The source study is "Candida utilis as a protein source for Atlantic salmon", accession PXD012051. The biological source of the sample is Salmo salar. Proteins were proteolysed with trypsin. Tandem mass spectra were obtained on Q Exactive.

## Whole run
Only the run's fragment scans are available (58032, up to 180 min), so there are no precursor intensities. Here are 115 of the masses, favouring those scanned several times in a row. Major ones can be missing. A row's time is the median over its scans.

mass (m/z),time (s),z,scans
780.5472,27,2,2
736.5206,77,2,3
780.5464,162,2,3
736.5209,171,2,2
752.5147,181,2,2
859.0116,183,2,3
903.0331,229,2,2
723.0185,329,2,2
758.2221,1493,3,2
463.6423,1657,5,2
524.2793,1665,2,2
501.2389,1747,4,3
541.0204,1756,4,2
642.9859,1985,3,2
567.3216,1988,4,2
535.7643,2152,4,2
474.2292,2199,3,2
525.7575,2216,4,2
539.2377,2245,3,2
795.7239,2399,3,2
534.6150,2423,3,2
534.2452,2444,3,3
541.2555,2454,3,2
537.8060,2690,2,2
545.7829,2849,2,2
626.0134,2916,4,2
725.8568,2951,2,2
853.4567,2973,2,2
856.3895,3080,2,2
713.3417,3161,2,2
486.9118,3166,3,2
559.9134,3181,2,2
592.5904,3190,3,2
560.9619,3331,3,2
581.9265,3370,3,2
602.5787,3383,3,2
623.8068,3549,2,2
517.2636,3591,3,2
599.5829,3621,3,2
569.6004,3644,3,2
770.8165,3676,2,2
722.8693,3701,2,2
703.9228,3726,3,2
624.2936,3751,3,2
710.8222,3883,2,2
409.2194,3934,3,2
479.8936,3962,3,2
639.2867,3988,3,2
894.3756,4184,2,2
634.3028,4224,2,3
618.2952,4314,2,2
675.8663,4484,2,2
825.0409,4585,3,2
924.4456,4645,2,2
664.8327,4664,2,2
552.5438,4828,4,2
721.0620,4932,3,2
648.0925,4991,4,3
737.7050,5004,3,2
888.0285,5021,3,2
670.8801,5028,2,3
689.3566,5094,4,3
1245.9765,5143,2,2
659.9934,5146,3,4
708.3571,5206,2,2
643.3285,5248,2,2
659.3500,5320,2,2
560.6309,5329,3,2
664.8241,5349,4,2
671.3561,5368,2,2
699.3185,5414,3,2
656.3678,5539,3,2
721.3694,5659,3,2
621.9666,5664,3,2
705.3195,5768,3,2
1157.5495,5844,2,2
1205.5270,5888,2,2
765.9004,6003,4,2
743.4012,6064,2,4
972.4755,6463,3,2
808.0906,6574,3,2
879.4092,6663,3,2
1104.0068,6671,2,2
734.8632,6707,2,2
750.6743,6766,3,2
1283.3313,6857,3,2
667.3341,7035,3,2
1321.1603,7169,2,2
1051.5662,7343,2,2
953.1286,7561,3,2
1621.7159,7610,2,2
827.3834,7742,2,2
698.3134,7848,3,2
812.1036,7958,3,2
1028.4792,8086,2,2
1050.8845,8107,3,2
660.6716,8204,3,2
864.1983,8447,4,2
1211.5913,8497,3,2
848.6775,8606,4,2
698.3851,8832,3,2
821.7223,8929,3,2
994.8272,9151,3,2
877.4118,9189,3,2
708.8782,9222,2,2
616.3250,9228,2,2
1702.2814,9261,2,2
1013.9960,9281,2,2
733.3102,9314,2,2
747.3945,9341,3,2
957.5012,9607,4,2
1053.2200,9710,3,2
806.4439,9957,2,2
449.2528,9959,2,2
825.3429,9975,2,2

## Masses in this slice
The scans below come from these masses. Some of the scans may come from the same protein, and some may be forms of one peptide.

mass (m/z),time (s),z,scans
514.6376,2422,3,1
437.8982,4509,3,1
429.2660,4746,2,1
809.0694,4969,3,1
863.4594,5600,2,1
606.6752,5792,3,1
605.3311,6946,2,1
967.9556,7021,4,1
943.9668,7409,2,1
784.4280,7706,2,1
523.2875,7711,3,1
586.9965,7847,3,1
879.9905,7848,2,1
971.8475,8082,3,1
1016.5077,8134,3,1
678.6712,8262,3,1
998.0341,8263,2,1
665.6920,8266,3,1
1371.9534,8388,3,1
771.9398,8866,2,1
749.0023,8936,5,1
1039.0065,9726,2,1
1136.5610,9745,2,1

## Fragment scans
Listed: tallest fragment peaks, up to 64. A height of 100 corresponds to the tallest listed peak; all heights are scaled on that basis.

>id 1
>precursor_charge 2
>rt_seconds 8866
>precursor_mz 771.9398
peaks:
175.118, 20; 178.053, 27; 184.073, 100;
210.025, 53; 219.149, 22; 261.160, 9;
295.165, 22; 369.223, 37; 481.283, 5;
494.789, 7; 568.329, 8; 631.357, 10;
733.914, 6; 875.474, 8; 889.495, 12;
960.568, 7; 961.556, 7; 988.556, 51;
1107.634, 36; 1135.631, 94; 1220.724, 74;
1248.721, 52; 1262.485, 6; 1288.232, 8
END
Fragment ions: 295.165 = y2+, 631.357 = b5+, 875.474 = b7+, 988.556 = b8+, 494.789 = b8++, 1135.631 = b9+, 568.329 = b9++, 1248.721 = b10+, 219.149 = a2+, 960.568 = a8+, 1107.634 = a9+, 1220.724 = a10+, 261.160 = internal FL
Proposed sequence: FVIDRPFLFLIY
Confidence in the match: 0.80
From: Heparin cofactor 2 (LOC106603687, A0A1S3RLE8), if the peptide is right

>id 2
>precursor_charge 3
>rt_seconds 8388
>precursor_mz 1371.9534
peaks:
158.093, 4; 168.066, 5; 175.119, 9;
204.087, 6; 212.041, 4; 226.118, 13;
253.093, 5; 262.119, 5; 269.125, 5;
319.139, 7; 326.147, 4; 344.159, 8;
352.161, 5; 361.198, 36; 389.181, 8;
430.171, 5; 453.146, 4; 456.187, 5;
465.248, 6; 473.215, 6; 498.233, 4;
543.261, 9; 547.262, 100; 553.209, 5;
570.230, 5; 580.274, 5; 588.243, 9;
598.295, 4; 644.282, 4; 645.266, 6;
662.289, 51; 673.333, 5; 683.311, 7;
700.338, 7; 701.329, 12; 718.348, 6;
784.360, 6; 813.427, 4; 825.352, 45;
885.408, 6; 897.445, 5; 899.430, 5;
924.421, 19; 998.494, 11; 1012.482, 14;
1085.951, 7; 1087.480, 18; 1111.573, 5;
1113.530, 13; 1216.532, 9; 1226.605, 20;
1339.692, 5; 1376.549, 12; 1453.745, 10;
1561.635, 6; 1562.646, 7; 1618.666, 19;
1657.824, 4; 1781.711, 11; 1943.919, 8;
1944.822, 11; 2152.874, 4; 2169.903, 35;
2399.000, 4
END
Fragment ions: no ion series assigned
Proposed sequence: unassigned

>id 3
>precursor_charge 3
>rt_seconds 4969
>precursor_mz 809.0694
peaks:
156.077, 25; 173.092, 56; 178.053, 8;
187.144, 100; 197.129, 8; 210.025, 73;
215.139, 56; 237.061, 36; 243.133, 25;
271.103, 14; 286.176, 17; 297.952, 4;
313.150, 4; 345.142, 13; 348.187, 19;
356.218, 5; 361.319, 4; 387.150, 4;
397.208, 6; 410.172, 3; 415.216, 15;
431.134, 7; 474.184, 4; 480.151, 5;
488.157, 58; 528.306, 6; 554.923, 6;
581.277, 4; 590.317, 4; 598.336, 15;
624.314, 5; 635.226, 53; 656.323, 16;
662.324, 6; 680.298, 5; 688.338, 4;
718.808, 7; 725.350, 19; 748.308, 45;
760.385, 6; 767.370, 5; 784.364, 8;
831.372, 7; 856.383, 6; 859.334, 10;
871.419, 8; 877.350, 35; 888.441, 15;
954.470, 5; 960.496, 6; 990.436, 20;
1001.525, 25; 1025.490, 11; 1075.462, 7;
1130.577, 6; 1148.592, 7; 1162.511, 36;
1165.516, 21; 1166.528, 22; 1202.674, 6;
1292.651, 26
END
Fragment ions: no ion series assigned
Proposed sequence: not identified

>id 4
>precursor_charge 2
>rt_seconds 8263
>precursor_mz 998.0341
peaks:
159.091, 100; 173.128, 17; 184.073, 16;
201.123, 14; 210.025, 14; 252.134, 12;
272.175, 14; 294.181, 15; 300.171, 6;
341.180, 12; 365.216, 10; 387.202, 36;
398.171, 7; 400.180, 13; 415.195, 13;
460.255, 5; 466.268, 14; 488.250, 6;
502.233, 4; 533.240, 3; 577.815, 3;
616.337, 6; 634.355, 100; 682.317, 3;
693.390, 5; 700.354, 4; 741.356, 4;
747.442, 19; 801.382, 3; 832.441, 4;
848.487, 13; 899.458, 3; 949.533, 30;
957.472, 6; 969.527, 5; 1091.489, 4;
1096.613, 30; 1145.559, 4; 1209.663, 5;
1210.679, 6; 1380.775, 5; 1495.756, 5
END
Fragment ions: 294.181 = y2+, 365.216 = y3+, 466.268 = y4+, 634.355 = y6+, 747.442 = y7+, 848.487 = y8+, 949.533 = y9+, 1096.613 = y10+, 1495.756 = y14+, 201.123 = b2+, 387.202 = b3+, 899.458 = b8+, 616.337 = y6-H2O+, 173.128 = a2+, 272.175 = internal LW-CO, 300.171 = internal LW, 341.180 = internal PATA, 400.180 = internal LDGN, 415.195 = internal WLD, 488.250 = internal PATAF, 159.091 = Imm-W
Proposed sequence: SLWLDGNLFTTLPATAFK
Confidence in the match: 0.99
From: a variant or close relative of Insulin-like growth factor-binding protein complex acid labile subunit (LOC106607361, A0A1S3S5X3)

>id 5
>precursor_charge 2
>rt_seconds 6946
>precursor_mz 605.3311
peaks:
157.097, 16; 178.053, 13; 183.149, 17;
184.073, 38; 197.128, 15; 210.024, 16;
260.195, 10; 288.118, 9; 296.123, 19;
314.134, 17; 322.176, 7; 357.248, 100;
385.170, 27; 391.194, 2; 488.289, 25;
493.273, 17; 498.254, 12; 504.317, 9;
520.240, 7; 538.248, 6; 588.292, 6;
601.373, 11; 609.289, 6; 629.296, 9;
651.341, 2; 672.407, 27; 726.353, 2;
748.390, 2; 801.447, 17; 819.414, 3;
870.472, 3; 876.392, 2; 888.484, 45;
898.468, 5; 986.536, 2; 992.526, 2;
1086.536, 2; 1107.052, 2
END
Fragment ions: 260.195 = y2+, 357.248 = y3+, 488.289 = y4+, 601.373 = y5+, 672.407 = y6+, 801.447 = y7+, 888.484 = y8+, 493.273 = y9++, 322.176 = b3+, 538.248 = b5+, 609.289 = b6+, 870.472 = y8-H2O+, 391.194 = b4-H2O+, 520.240 = b5-H2O+, 197.128 = a2+, 288.118 = internal SEA, 296.123 = internal PSE-H2O, 314.134 = internal PSE, 385.170 = internal PSEA, 498.254 = internal PSEAL, 629.296 = internal PSEALM
Proposed sequence: (-17.03)-QLPSEALMPLK
Confidence in the match: 0.99
From: Insulin-like growth factor-binding protein complex acid labile subunit (LOC106607361, A0A1S3S5X3)

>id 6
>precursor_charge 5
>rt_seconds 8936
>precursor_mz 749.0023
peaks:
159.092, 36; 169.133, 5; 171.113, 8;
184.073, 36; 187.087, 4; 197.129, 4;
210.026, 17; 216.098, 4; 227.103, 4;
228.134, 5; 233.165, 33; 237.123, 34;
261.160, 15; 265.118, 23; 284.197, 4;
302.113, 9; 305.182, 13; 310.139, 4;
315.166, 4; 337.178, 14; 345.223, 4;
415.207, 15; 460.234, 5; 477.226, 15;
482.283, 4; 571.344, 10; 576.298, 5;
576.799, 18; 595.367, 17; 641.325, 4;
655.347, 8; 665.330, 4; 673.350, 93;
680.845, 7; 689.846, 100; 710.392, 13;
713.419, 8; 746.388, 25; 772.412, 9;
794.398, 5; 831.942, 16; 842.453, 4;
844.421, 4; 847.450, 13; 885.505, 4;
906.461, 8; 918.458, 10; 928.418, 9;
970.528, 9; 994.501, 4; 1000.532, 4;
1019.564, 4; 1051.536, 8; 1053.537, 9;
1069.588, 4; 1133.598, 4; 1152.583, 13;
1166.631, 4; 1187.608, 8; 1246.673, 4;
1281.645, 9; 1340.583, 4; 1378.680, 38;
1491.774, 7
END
Fragment ions: 345.223 = y3+, 482.283 = y4+, 595.367 = y5+, 710.392 = y6+, 847.450 = y7+, 1051.536 = y9+, 1152.583 = y10+, 576.799 = y10++, 1281.645 = y11+, 641.325 = y11++, 1378.680 = y12+, 689.846 = y12++, 460.234 = y12+++, 1491.774 = y13+, 746.388 = y13++, 1166.631 = y21++, 261.160 = b2+, 680.845 = y12-H2O++, 233.165 = a2+, 171.113 = internal GL, 227.103 = internal PE, 228.134 = internal LN, 284.197 = internal LAV, 315.166 = internal NSL, 794.398 = internal PHM(+15.99)WLL, 159.092 = Imm-W
Proposed sequence: LFAGLPHM(+15.99)WLLNLGWNSLAVLPETGFHDLHGLR
Confidence in the match: 0.80
Other contenders: LFAGLPHMWLLNLGW(+15.99)NSLAVLPETGFHDLHGLR, 0.10
From: Insulin-like growth factor-binding protein complex acid labile subunit (LOC106607361, A0A1S3S5X3)

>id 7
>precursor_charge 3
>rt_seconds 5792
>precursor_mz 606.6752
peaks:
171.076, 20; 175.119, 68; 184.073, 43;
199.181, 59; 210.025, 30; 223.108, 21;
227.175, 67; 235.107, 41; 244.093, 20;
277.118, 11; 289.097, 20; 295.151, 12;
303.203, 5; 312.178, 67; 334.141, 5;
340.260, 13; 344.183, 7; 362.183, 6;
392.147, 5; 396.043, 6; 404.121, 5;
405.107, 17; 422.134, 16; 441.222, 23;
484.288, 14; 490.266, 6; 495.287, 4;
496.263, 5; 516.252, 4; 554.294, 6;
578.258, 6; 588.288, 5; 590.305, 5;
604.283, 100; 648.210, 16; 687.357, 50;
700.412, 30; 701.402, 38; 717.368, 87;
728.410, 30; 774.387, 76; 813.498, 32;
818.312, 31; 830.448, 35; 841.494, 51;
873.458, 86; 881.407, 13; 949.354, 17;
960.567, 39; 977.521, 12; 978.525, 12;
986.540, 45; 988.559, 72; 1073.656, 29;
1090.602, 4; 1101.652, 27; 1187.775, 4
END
Fragment ions: 175.119 = y1+, 312.178 = y2+, 441.222 = y3+, 604.283 = y4+, 717.368 = y5+, 830.448 = y6+, 977.521 = y7+, 1090.602 = y8+, 484.288 = b4+, 728.410 = b6+, 841.494 = b7+, 988.559 = b8+, 1101.652 = b9+, 295.151 = y2-NH3+, 700.412 = a6+, 813.498 = a7+, 960.567 = a8+, 1073.656 = a9+, 978.525 = y7+ M+1
Proposed sequence: VIDRPFLFLIYEHR
Confidence in the match: 0.99
From: Heparin cofactor 2 (LOC106603687, A0A1S3RLE8)

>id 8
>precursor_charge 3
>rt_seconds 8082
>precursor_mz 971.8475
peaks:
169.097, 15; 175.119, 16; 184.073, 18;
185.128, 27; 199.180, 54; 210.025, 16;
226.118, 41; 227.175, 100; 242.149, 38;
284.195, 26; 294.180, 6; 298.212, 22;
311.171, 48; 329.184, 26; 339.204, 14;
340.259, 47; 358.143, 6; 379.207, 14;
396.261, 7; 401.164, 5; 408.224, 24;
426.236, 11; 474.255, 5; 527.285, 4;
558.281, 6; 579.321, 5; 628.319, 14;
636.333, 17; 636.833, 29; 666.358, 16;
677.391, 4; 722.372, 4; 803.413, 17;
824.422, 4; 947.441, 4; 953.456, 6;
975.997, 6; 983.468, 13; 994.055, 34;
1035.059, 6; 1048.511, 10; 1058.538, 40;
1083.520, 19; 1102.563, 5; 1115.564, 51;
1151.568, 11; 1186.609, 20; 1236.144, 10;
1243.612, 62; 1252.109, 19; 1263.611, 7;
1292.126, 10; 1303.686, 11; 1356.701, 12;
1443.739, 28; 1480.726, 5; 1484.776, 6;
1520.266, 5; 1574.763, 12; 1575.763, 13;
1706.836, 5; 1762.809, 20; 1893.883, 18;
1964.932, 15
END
Fragment ions: 175.119 = y1+, 579.321 = y4+, 666.358 = y5+, 803.413 = y6+, 1058.538 = y9+, 1115.564 = y10+, 558.281 = y10++, 1186.609 = y11+, 1243.612 = y12+, 1356.701 = y13+, 1443.739 = y14+, 722.372 = y14++, 1574.763 = y15+, 1762.809 = y17+, 1893.883 = y18+, 947.441 = y18++, 1964.932 = y19+, 1252.109 = y25++, 227.175 = b2+, 340.259 = b3+, 199.180 = a2+, 169.097 = internal AP, 185.128 = internal LA, 226.118 = internal PAG, 242.149 = internal QL, 298.212 = internal LLA, 311.171 = internal SQL-H2O, 329.184 = internal SQL, 339.204 = internal PAGI, 426.236 = internal PAGIS, 1575.763 = y15+ M+1
Proposed sequence: ILLAPAGISIAMGMMSLGAGPGTHSQLYR
Confidence in the match: 0.99
From: Heparin cofactor 2 (LOC106603687, A0A1S3RLE8)

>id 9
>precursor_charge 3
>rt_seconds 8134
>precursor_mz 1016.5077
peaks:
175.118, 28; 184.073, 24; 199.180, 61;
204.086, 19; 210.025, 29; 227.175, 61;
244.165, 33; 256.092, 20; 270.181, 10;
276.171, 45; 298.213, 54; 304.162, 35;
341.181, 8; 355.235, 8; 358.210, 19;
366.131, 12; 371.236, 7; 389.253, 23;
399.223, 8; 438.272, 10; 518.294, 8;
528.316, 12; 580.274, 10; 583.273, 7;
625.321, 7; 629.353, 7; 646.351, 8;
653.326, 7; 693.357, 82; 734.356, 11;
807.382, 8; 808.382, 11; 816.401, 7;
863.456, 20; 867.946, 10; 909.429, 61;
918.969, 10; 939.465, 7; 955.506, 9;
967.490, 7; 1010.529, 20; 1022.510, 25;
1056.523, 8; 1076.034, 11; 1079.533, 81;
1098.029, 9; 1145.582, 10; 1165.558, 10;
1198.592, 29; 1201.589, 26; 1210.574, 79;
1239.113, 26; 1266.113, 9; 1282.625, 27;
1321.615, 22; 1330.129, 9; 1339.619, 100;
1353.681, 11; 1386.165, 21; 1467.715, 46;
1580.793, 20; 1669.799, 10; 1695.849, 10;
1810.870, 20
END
Fragment ions: 175.118 = y1+, 304.162 = y2+, 580.274 = y4+, 693.357 = y5+, 808.382 = y6+, 909.429 = y7+, 1022.510 = y8+, 1079.533 = y9+, 1210.574 = y10+, 1339.619 = y11+, 1467.715 = y12+, 734.356 = y12++, 1580.793 = y13+, 1076.034 = y18++, 1386.165 = y23++, 276.171 = b2+, 389.253 = b3+, 518.294 = b4+, 646.351 = b5+, 918.969 = b15++, 1321.615 = y11-H2O+, 199.180 = internal LI-CO, 227.175 = internal LI, 366.131 = internal SYD
Proposed sequence: FKLEQSYDLIDNLKEMGLTDLFEER via the M+1 peak
Confidence in the match: 0.85
From: Heparin cofactor 2 (LOC106603687, A0A1S3RLE8)

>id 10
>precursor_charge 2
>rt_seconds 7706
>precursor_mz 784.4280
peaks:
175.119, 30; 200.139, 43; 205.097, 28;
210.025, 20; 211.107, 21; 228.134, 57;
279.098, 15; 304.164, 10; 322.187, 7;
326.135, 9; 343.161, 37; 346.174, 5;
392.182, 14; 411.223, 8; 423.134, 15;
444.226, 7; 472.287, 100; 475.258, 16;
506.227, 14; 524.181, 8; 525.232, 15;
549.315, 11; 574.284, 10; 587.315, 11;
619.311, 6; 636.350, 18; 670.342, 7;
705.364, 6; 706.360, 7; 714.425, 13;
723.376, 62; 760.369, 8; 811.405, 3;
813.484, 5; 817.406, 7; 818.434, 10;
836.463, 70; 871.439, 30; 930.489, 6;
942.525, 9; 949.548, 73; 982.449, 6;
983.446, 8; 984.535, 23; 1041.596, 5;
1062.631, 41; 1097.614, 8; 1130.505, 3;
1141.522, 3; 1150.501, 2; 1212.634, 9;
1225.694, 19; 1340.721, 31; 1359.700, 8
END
Fragment ions: 175.119 = y1+, 322.187 = y2+, 549.315 = y4+, 636.350 = y5+, 723.376 = y6+, 836.463 = y7+, 949.548 = y8+, 1062.631 = y9+, 1225.694 = y10+, 1340.721 = y11+, 228.134 = b2+, 343.161 = b3+, 506.227 = b4+, 619.311 = b5+, 705.364 = y6-H2O+, 211.107 = b2-NH3+, 326.135 = b3-NH3+, 200.139 = a2+, 279.098 = internal DY, 392.182 = internal LDY
Proposed sequence: NLDYLLLSSNLFR
Confidence in the match: 0.99
From: Insulin-like growth factor-binding protein complex acid labile subunit (LOC106607361, A0A1S3S5X3)

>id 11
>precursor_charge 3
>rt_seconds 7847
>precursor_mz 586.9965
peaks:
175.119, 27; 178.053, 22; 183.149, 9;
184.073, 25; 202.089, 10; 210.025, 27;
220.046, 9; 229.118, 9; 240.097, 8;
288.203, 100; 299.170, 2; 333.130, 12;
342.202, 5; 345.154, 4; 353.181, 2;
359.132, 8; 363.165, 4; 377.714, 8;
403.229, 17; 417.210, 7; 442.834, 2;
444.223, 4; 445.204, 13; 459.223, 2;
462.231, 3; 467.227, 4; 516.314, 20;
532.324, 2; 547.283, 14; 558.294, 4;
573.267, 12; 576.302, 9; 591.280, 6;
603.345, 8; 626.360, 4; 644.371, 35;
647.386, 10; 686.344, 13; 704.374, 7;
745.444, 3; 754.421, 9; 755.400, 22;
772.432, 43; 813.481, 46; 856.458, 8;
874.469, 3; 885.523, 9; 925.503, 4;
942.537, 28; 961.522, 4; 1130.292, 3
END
Fragment ions: 175.119 = y1+, 288.203 = y2+, 403.229 = y3+, 516.314 = y4+, 644.371 = y5+, 772.432 = y6+, 885.523 = y7+, 942.537 = y8+, 363.165 = b3+, 462.231 = b4+, 591.280 = b5+, 874.469 = b8+, 626.360 = y5-H2O+, 754.421 = y6-H2O+, 755.400 = y6-NH3+, 377.714 = y6-H2O++, 925.503 = y8-NH3+, 345.154 = b3-H2O+, 444.223 = b4-H2O+, 445.204 = b4-NH3+, 573.267 = b5-H2O+, 686.344 = b6-H2O+, 856.458 = b8-H2O+, 229.118 = internal VE, 299.170 = internal GLQ, 342.202 = internal VEL
Proposed sequence: QSFVELLGLQQLDLR
Confidence in the match: 0.99
From: Insulin-like growth factor-binding protein complex acid labile subunit (LOC106607361, A0A1S3S5X3)

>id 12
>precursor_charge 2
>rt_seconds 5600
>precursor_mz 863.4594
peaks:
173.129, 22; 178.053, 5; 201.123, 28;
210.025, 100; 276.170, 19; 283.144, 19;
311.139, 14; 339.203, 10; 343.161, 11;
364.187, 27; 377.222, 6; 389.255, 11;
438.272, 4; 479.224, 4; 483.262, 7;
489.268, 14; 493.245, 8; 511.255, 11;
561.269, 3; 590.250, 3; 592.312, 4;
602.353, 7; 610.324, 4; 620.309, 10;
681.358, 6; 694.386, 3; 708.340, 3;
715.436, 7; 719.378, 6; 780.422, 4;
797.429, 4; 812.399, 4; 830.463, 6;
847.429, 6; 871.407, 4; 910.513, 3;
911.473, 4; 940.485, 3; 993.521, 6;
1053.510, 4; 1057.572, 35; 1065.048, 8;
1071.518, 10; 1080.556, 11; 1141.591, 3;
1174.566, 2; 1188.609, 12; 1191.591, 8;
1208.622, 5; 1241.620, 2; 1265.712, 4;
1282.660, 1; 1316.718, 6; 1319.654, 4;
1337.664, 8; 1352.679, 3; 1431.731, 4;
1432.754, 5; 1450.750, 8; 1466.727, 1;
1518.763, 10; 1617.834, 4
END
Fragment ions: 489.268 = y4+, 602.353 = y5+, 715.436 = y6+, 830.463 = y7+, 993.521 = y8+, 1080.556 = y9+, 1208.622 = y10+, 1337.664 = y11+, 1450.750 = y12+, 276.170 = b2+, 389.255 = b3+, 1352.679 = b11+, 1466.727 = b12+, 1191.591 = y10-NH3+, 1319.654 = y11-H2O+, 1432.754 = y12-H2O+, 610.324 = b10-H2O++, 343.161 = internal IDN
Proposed sequence: FKLEQSYDLIDNLK
Confidence in the match: 0.99
From: Heparin cofactor 2 (LOC106603687, A0A1S3RLE8)

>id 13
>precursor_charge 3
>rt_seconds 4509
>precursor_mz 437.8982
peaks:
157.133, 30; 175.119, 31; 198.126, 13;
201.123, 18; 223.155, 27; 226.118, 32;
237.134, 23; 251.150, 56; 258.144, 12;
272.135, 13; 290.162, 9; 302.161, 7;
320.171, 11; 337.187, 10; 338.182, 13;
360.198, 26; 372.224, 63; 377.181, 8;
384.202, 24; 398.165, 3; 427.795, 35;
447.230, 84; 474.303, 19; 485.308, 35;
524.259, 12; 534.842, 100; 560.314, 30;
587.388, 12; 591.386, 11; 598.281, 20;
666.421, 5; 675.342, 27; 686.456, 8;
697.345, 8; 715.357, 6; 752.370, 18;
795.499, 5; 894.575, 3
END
Fragment ions: 175.119 = y1+, 360.198 = y3+, 447.230 = y4+, 560.314 = y5+, 675.342 = y6+, 251.150 = b2+, 338.182 = b3+, 524.259 = b4+, 752.370 = b6+, 272.135 = y2-NH3+, 320.171 = b3-H2O+, 223.155 = a2+, 201.123 = internal LS
Proposed sequence: HLSWLDLSANR
Confidence in the match: 0.99
From: Insulin-like growth factor-binding protein complex acid labile subunit (LOC106607361, A0A1S3S5X3)

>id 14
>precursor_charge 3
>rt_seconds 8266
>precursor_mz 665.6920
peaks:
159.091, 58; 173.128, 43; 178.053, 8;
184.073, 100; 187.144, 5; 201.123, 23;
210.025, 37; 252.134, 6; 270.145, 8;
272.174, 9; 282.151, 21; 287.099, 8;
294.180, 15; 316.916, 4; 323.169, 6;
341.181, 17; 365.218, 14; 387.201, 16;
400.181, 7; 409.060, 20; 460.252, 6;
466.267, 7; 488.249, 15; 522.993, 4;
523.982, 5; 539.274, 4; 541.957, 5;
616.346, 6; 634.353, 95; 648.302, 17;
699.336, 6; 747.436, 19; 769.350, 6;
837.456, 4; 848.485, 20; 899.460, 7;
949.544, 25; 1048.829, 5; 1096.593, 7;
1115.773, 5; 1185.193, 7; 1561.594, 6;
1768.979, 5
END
The same neutral mass as scan 4, at another charge and at about the same time. Recurring here: that scan's b8+, y2+, y3+, y4+, y6+, y7+, y8+ and y10+.
Fragment ions: 294.180 = y2+, 365.218 = y3+, 466.267 = y4+, 634.353 = y6+, 747.436 = y7+, 848.485 = y8+, 1096.593 = y10+, 201.123 = b2+, 387.201 = b3+, 899.460 = b8+, 616.346 = y6-H2O+, 769.350 = b7-NH3+, 173.128 = a2+, 252.134 = internal PAT-H2O, 270.145 = internal PAT, 287.099 = internal DGN, 341.181 = internal PATA, 400.181 = internal LDGN, 488.249 = internal PATAF, 159.091 = Imm-W
Proposed sequence: SLWLDGNLFTTLPATAFK
Confidence in the match: 0.99
From: a variant or close relative of Insulin-like growth factor-binding protein complex acid labile subunit (LOC106607361, A0A1S3S5X3)

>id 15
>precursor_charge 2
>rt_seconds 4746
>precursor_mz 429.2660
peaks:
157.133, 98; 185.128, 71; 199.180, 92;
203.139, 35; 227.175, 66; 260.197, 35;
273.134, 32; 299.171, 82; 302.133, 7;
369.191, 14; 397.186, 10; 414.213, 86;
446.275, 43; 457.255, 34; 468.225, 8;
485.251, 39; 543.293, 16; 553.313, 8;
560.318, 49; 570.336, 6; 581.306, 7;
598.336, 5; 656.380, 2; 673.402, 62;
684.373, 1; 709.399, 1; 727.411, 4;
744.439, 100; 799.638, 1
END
Fragment ions: 260.197 = y2+, 446.275 = y3+, 560.318 = y4+, 673.402 = y5+, 744.439 = y6+, 185.128 = b2+, 598.336 = b5+, 543.293 = y4-NH3+, 656.380 = y5-NH3+, 727.411 = y6-NH3+, 581.306 = b5-NH3+, 157.133 = a2+, 570.336 = a5+, 299.171 = internal AIN, 414.213 = internal INW, 485.251 = internal AINW
Proposed sequence: IAINWLK
Confidence in the match: 0.99
From: Heparin cofactor 2 (LOC106603687, A0A1S3RLE8)

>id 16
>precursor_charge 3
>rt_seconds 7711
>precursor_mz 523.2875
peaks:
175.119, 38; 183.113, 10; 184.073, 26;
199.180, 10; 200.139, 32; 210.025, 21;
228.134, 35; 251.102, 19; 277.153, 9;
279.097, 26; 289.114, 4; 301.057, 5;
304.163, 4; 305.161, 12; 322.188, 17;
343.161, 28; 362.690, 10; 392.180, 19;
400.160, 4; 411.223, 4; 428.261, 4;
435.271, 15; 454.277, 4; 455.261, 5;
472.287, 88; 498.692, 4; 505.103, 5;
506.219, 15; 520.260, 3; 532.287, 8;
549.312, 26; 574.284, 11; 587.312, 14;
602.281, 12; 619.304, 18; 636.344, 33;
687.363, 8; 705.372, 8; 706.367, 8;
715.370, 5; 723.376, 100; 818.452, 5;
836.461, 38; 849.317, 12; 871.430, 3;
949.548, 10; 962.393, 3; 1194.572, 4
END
Same neutral mass as scan 10, in a different charge state and at about the same time. Recurring here: that scan's b5+, y1+, y2+, y4+, y5+, y6+, y7+ and y8+.
Fragment ions: 175.119 = y1+, 322.188 = y2+, 435.271 = y3+, 549.312 = y4+, 636.344 = y5+, 723.376 = y6+, 836.461 = y7+, 949.548 = y8+, 228.134 = b2+, 343.161 = b3+, 506.219 = b4+, 619.304 = b5+, 305.161 = y2-NH3+, 532.287 = y4-NH3+, 705.372 = y6-H2O+, 818.452 = y7-H2O+, 602.281 = b5-NH3+, 715.370 = b6-NH3+, 200.139 = a2+, 251.102 = internal DY-CO, 277.153 = internal YL, 279.097 = internal DY, 289.114 = internal SSN, 392.180 = internal LDY
Proposed sequence: NLDYLLLSSNLFR
Confidence in the match: 0.99
From: Insulin-like growth factor-binding protein complex acid labile subunit (LOC106607361, A0A1S3S5X3)

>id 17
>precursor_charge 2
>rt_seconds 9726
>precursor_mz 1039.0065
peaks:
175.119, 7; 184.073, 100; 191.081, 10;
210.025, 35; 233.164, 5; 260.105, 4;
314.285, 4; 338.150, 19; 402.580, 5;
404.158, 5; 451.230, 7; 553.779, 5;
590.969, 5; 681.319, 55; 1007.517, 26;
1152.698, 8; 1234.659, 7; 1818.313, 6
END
Fragment ions: 175.119 = y1+, 681.319 = y5+, 1007.517 = y8+, 191.081 = b1+, 338.150 = b2+, 451.230 = b3+
Proposed sequence: (+43.01)-FFIDNYNIVQVPMMFR
Confidence in the match: 0.40
From: Protein Z-dependent protease inhibitor (serpina10b, A0A1S3SPJ9), if the peptide is right

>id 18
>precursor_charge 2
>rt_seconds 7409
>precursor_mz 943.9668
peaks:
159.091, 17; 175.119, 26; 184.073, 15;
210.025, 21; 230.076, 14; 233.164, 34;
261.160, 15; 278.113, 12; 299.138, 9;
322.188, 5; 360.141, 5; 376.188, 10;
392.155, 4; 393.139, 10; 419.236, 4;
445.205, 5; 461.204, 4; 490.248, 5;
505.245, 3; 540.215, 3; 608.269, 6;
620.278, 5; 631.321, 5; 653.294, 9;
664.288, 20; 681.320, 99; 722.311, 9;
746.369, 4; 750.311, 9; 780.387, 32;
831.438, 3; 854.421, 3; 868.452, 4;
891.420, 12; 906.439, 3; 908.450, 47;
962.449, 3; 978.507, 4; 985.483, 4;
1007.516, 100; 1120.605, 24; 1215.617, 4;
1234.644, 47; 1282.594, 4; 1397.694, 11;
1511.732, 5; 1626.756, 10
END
Fragment ions: 175.119 = y1+, 322.188 = y2+, 681.320 = y5+, 780.387 = y6+, 908.450 = y7+, 1007.516 = y8+, 1120.605 = y9+, 1234.644 = y10+, 1397.694 = y11+, 1511.732 = y12+, 1626.756 = y13+, 261.160 = b2+, 376.188 = b3+, 653.294 = b5+, 664.288 = y5-NH3+, 891.420 = y7-NH3+, 750.311 = b6-NH3+, 962.449 = b8-NH3+, 233.164 = a2+, 230.076 = internal DN, 278.113 = internal NY, 360.141 = internal PMM, 392.155 = internal NYN, 393.139 = internal DNY
Proposed sequence: FIDNYNIVQVPMMFR
Confidence in the match: 0.99
From: Protein Z-dependent protease inhibitor (serpina10b, A0A1S3SPJ9)

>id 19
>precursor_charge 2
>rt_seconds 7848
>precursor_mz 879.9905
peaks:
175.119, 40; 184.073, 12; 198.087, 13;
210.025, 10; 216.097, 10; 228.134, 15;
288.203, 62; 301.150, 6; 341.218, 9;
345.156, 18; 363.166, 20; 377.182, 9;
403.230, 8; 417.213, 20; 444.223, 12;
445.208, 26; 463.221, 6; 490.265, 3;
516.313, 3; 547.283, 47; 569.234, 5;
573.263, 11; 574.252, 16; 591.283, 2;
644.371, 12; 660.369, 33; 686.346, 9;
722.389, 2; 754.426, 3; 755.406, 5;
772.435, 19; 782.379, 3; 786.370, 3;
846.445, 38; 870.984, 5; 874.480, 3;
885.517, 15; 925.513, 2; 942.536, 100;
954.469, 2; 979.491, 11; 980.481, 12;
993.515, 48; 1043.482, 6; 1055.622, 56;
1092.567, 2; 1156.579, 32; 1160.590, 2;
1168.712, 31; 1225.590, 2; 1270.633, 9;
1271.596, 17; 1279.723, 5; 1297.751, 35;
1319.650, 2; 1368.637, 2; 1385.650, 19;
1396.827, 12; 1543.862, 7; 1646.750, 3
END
The same neutral mass as scan 11, at another charge and at about the same time. Shared peaks include scan 11's y1+, y2+, y3+, y4+, y5+, y6+, y7+ and y8+.
Fragment ions: 175.119 = y1+, 288.203 = y2+, 403.230 = y3+, 516.313 = y4+, 644.371 = y5+, 772.435 = y6+, 885.517 = y7+, 942.536 = y8+, 1055.622 = y9+, 1168.712 = y10+, 1297.751 = y11+, 1396.827 = y12+, 216.097 = b2+, 363.166 = b3+, 591.283 = b5+, 754.426 = y6-H2O+, 755.406 = y6-NH3+, 925.513 = y8-NH3+, 1279.723 = y11-H2O+, 198.087 = b2-H2O+, 345.156 = b3-H2O+, 444.223 = b4-H2O+, 445.208 = b4-NH3+, 573.263 = b5-H2O+, 574.252 = b5-NH3+, 686.346 = b6-H2O+, 870.984 = p-H2O++, 463.221 = internal SFVE
Proposed sequence: QSFVELLGLQQLDLR
Confidence in the match: 0.99
From: Insulin-like growth factor-binding protein complex acid labile subunit (LOC106607361, A0A1S3S5X3)

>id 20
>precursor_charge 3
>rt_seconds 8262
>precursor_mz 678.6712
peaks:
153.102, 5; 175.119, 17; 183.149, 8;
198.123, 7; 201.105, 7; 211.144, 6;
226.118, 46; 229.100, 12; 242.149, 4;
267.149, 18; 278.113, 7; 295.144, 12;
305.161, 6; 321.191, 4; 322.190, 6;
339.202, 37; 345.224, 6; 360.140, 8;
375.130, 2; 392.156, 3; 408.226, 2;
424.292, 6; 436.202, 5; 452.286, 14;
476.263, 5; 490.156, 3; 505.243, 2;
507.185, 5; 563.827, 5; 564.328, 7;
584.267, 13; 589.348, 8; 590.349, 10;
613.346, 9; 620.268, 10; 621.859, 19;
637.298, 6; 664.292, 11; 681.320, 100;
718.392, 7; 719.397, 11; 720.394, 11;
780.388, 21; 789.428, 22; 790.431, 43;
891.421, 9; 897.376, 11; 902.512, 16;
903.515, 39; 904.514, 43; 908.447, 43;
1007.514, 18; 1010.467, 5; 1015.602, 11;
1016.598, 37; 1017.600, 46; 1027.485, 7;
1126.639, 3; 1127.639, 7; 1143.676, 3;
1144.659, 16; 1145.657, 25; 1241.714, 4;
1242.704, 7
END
Relative to scan 18, the neutral mass is about 147.07 Da heavier. Recurring here: that scan's y1+, y2+, y5+, y6+, y7+ and y8+. Shifted by that mass: that scan's b2+ to 408.226 (b3+ here).
Fragment ions: 175.119 = y1+, 322.190 = y2+, 584.267 = y4+, 681.320 = y5+, 780.388 = y6+, 908.447 = y7+, 1007.514 = y8+, 295.144 = b2+, 408.226 = b3+, 637.298 = b5+, 1027.485 = b8+, 305.161 = y2-NH3+, 436.202 = y3-NH3+, 664.292 = y5-NH3+, 891.421 = y7-NH3+, 505.243 = b4-H2O+, 620.268 = b5-NH3+, 897.376 = b7-NH3+, 1010.467 = b8-NH3+, 267.149 = a2+, 360.140 = internal PMM, 392.156 = internal NYN, 507.185 = internal DNYN
Proposed sequence: FFIDNYNIVQVPMMFR
Confidence in the match: 0.99
From: Protein Z-dependent protease inhibitor (serpina10b, A0A1S3SPJ9)
Apparently also in the isolation window: IPQLIAEIMGLR [z=2] - 211.144 = b2+, 339.202 = b3+, 345.224 = y3+, 452.286 = b4+, 476.263 = y4+, 589.348 = y5+, 718.392 = y6+, 789.428 = y7+, 902.512 = y8+, 1015.602 = y9+

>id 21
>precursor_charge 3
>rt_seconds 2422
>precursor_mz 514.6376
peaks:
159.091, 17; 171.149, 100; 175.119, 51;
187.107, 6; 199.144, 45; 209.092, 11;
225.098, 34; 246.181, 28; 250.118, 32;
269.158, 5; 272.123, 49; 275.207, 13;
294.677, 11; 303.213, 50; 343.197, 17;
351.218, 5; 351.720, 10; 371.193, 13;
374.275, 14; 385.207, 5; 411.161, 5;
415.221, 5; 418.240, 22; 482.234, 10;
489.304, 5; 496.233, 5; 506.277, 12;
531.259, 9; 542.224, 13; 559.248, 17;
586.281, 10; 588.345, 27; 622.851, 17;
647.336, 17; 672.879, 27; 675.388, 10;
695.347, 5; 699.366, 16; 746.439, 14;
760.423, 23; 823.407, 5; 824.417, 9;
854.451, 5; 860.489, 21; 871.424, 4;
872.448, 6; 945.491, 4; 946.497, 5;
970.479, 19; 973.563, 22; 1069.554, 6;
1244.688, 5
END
Fragment ions: 275.207 = y2+, 374.275 = y3+, 489.304 = y4+, 746.439 = y6+, 860.489 = y7+, 973.563 = y8+, 1244.688 = y11+, 622.851 = y11++, 199.144 = b2+, 171.149 = a2+, 272.123 = internal VGD, 343.197 = internal DVK, 371.193 = internal VVGD, 385.207 = internal GDVL
Proposed sequence: VVVGDVLNKEDVKK
Confidence in the match: 0.90
From: Flavin reductase (BLVRB, B5XFB2)

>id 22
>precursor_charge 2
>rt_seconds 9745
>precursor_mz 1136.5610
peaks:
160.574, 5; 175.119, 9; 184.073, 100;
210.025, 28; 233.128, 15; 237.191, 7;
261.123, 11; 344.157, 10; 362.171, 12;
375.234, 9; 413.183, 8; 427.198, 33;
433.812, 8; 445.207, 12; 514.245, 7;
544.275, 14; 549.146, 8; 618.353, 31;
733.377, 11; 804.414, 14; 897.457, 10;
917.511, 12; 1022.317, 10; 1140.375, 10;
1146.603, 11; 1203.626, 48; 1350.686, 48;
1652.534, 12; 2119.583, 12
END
Fragment ions: no ion series assigned
Proposed sequence: no confident match

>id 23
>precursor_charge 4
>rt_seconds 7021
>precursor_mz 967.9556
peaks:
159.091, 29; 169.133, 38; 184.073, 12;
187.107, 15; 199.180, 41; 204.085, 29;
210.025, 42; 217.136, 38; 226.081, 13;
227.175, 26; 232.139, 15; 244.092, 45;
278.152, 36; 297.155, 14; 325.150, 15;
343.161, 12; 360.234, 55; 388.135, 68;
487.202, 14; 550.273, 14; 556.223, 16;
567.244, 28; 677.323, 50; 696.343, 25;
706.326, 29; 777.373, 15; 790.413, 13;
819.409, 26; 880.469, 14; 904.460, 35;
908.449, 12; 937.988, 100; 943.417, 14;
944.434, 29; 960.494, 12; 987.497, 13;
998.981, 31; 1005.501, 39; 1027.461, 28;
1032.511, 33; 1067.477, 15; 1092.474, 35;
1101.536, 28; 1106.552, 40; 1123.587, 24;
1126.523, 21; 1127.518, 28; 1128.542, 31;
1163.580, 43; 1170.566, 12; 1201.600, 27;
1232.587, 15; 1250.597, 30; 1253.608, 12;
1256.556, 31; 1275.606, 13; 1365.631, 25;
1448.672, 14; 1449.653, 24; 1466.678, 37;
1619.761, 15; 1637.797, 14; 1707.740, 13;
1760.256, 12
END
Fragment ions: no ion series assigned
Proposed sequence: not identified

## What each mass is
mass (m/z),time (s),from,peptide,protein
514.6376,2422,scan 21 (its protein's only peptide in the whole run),VVVGDVLNKEDVKK,BLVRB (rests on one peptide)
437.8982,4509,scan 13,HLSWLDLSANR,Insulin-like growth factor-binding protein complex acid labile subunit (A0A1S3S5X3)
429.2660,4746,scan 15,IAINWLK,Heparin cofactor 2 (A0A1S3RLE8)
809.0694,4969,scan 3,unknown,-
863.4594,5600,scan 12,FKLEQSYDLIDNLK,Heparin cofactor 2 (A0A1S3RLE8)
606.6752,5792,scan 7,VIDRPFLFLIYEHR,Heparin cofactor 2 (A0A1S3RLE8)
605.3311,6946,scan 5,(-17.03)-QLPSEALMPLK,Insulin-like growth factor-binding protein complex acid labile subunit (A0A1S3S5X3)
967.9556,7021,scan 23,unknown,-
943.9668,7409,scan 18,FIDNYNIVQVPMMFR,serpina10b
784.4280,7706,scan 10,NLDYLLLSSNLFR,Insulin-like growth factor-binding protein complex acid labile subunit (A0A1S3S5X3)
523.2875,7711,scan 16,NLDYLLLSSNLFR,Insulin-like growth factor-binding protein complex acid labile subunit (A0A1S3S5X3)
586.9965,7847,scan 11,QSFVELLGLQQLDLR,Insulin-like growth factor-binding protein complex acid labile subunit (A0A1S3S5X3)
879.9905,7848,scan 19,QSFVELLGLQQLDLR,Insulin-like growth factor-binding protein complex acid labile subunit (A0A1S3S5X3)
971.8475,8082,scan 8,ILLAPAGISIAMGMMSLGAGPGTHSQLYR,Heparin cofactor 2 (A0A1S3RLE8)
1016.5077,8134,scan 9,FKLEQSYDLIDNLKEMGLTDLFEER via the M+1 peak,Heparin cofactor 2 (A0A1S3RLE8)
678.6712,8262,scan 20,FFIDNYNIVQVPMMFR,serpina10b
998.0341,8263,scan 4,SLWLDGNLFTTLPATAFK,a variant or close relative of Insulin-like growth factor-binding protein complex acid labile subunit (A0A1S3S5X3)
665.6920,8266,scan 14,SLWLDGNLFTTLPATAFK,a variant or close relative of Insulin-like growth factor-binding protein complex acid labile subunit (A0A1S3S5X3)
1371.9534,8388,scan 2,unknown,-
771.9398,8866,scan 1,FVIDRPFLFLIY (uncertain),"Heparin cofactor 2 (A0A1S3RLE8), if the peptide is right"
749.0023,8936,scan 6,LFAGLPHM(+15.99)WLLNLGWNSLAVLPETGFHDLHGLR (site uncertain),Insulin-like growth factor-binding protein complex acid labile subunit (A0A1S3S5X3)
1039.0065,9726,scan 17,(+43.01)-FFIDNYNIVQVPMMFR (only a guess),"serpina10b, if the peptide is right"
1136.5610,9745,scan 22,unknown,-

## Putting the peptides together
- Scans 4, 5, 6, 10, 11, 13, 14, 16 and 19: 6 peptides of Insulin-like growth factor-binding protein complex acid labile subunit (LOC106607361, A0A1S3S5X3) or of its close relatives.
- Scans 7, 8, 9, 12 and 15: 5 peptides of Heparin cofactor 2 (LOC106603687, A0A1S3RLE8). These scans cover residues 165-193, 411-435, 446-452 and 484-497 of its 513 residues. Scan 1 may belong here too.
- Scans 18 and 20: 2 peptides of Protein Z-dependent protease inhibitor (serpina10b, A0A1S3SPJ9). These scans cover residues 214-229 of its 402 residues. Scan 17 may belong here too.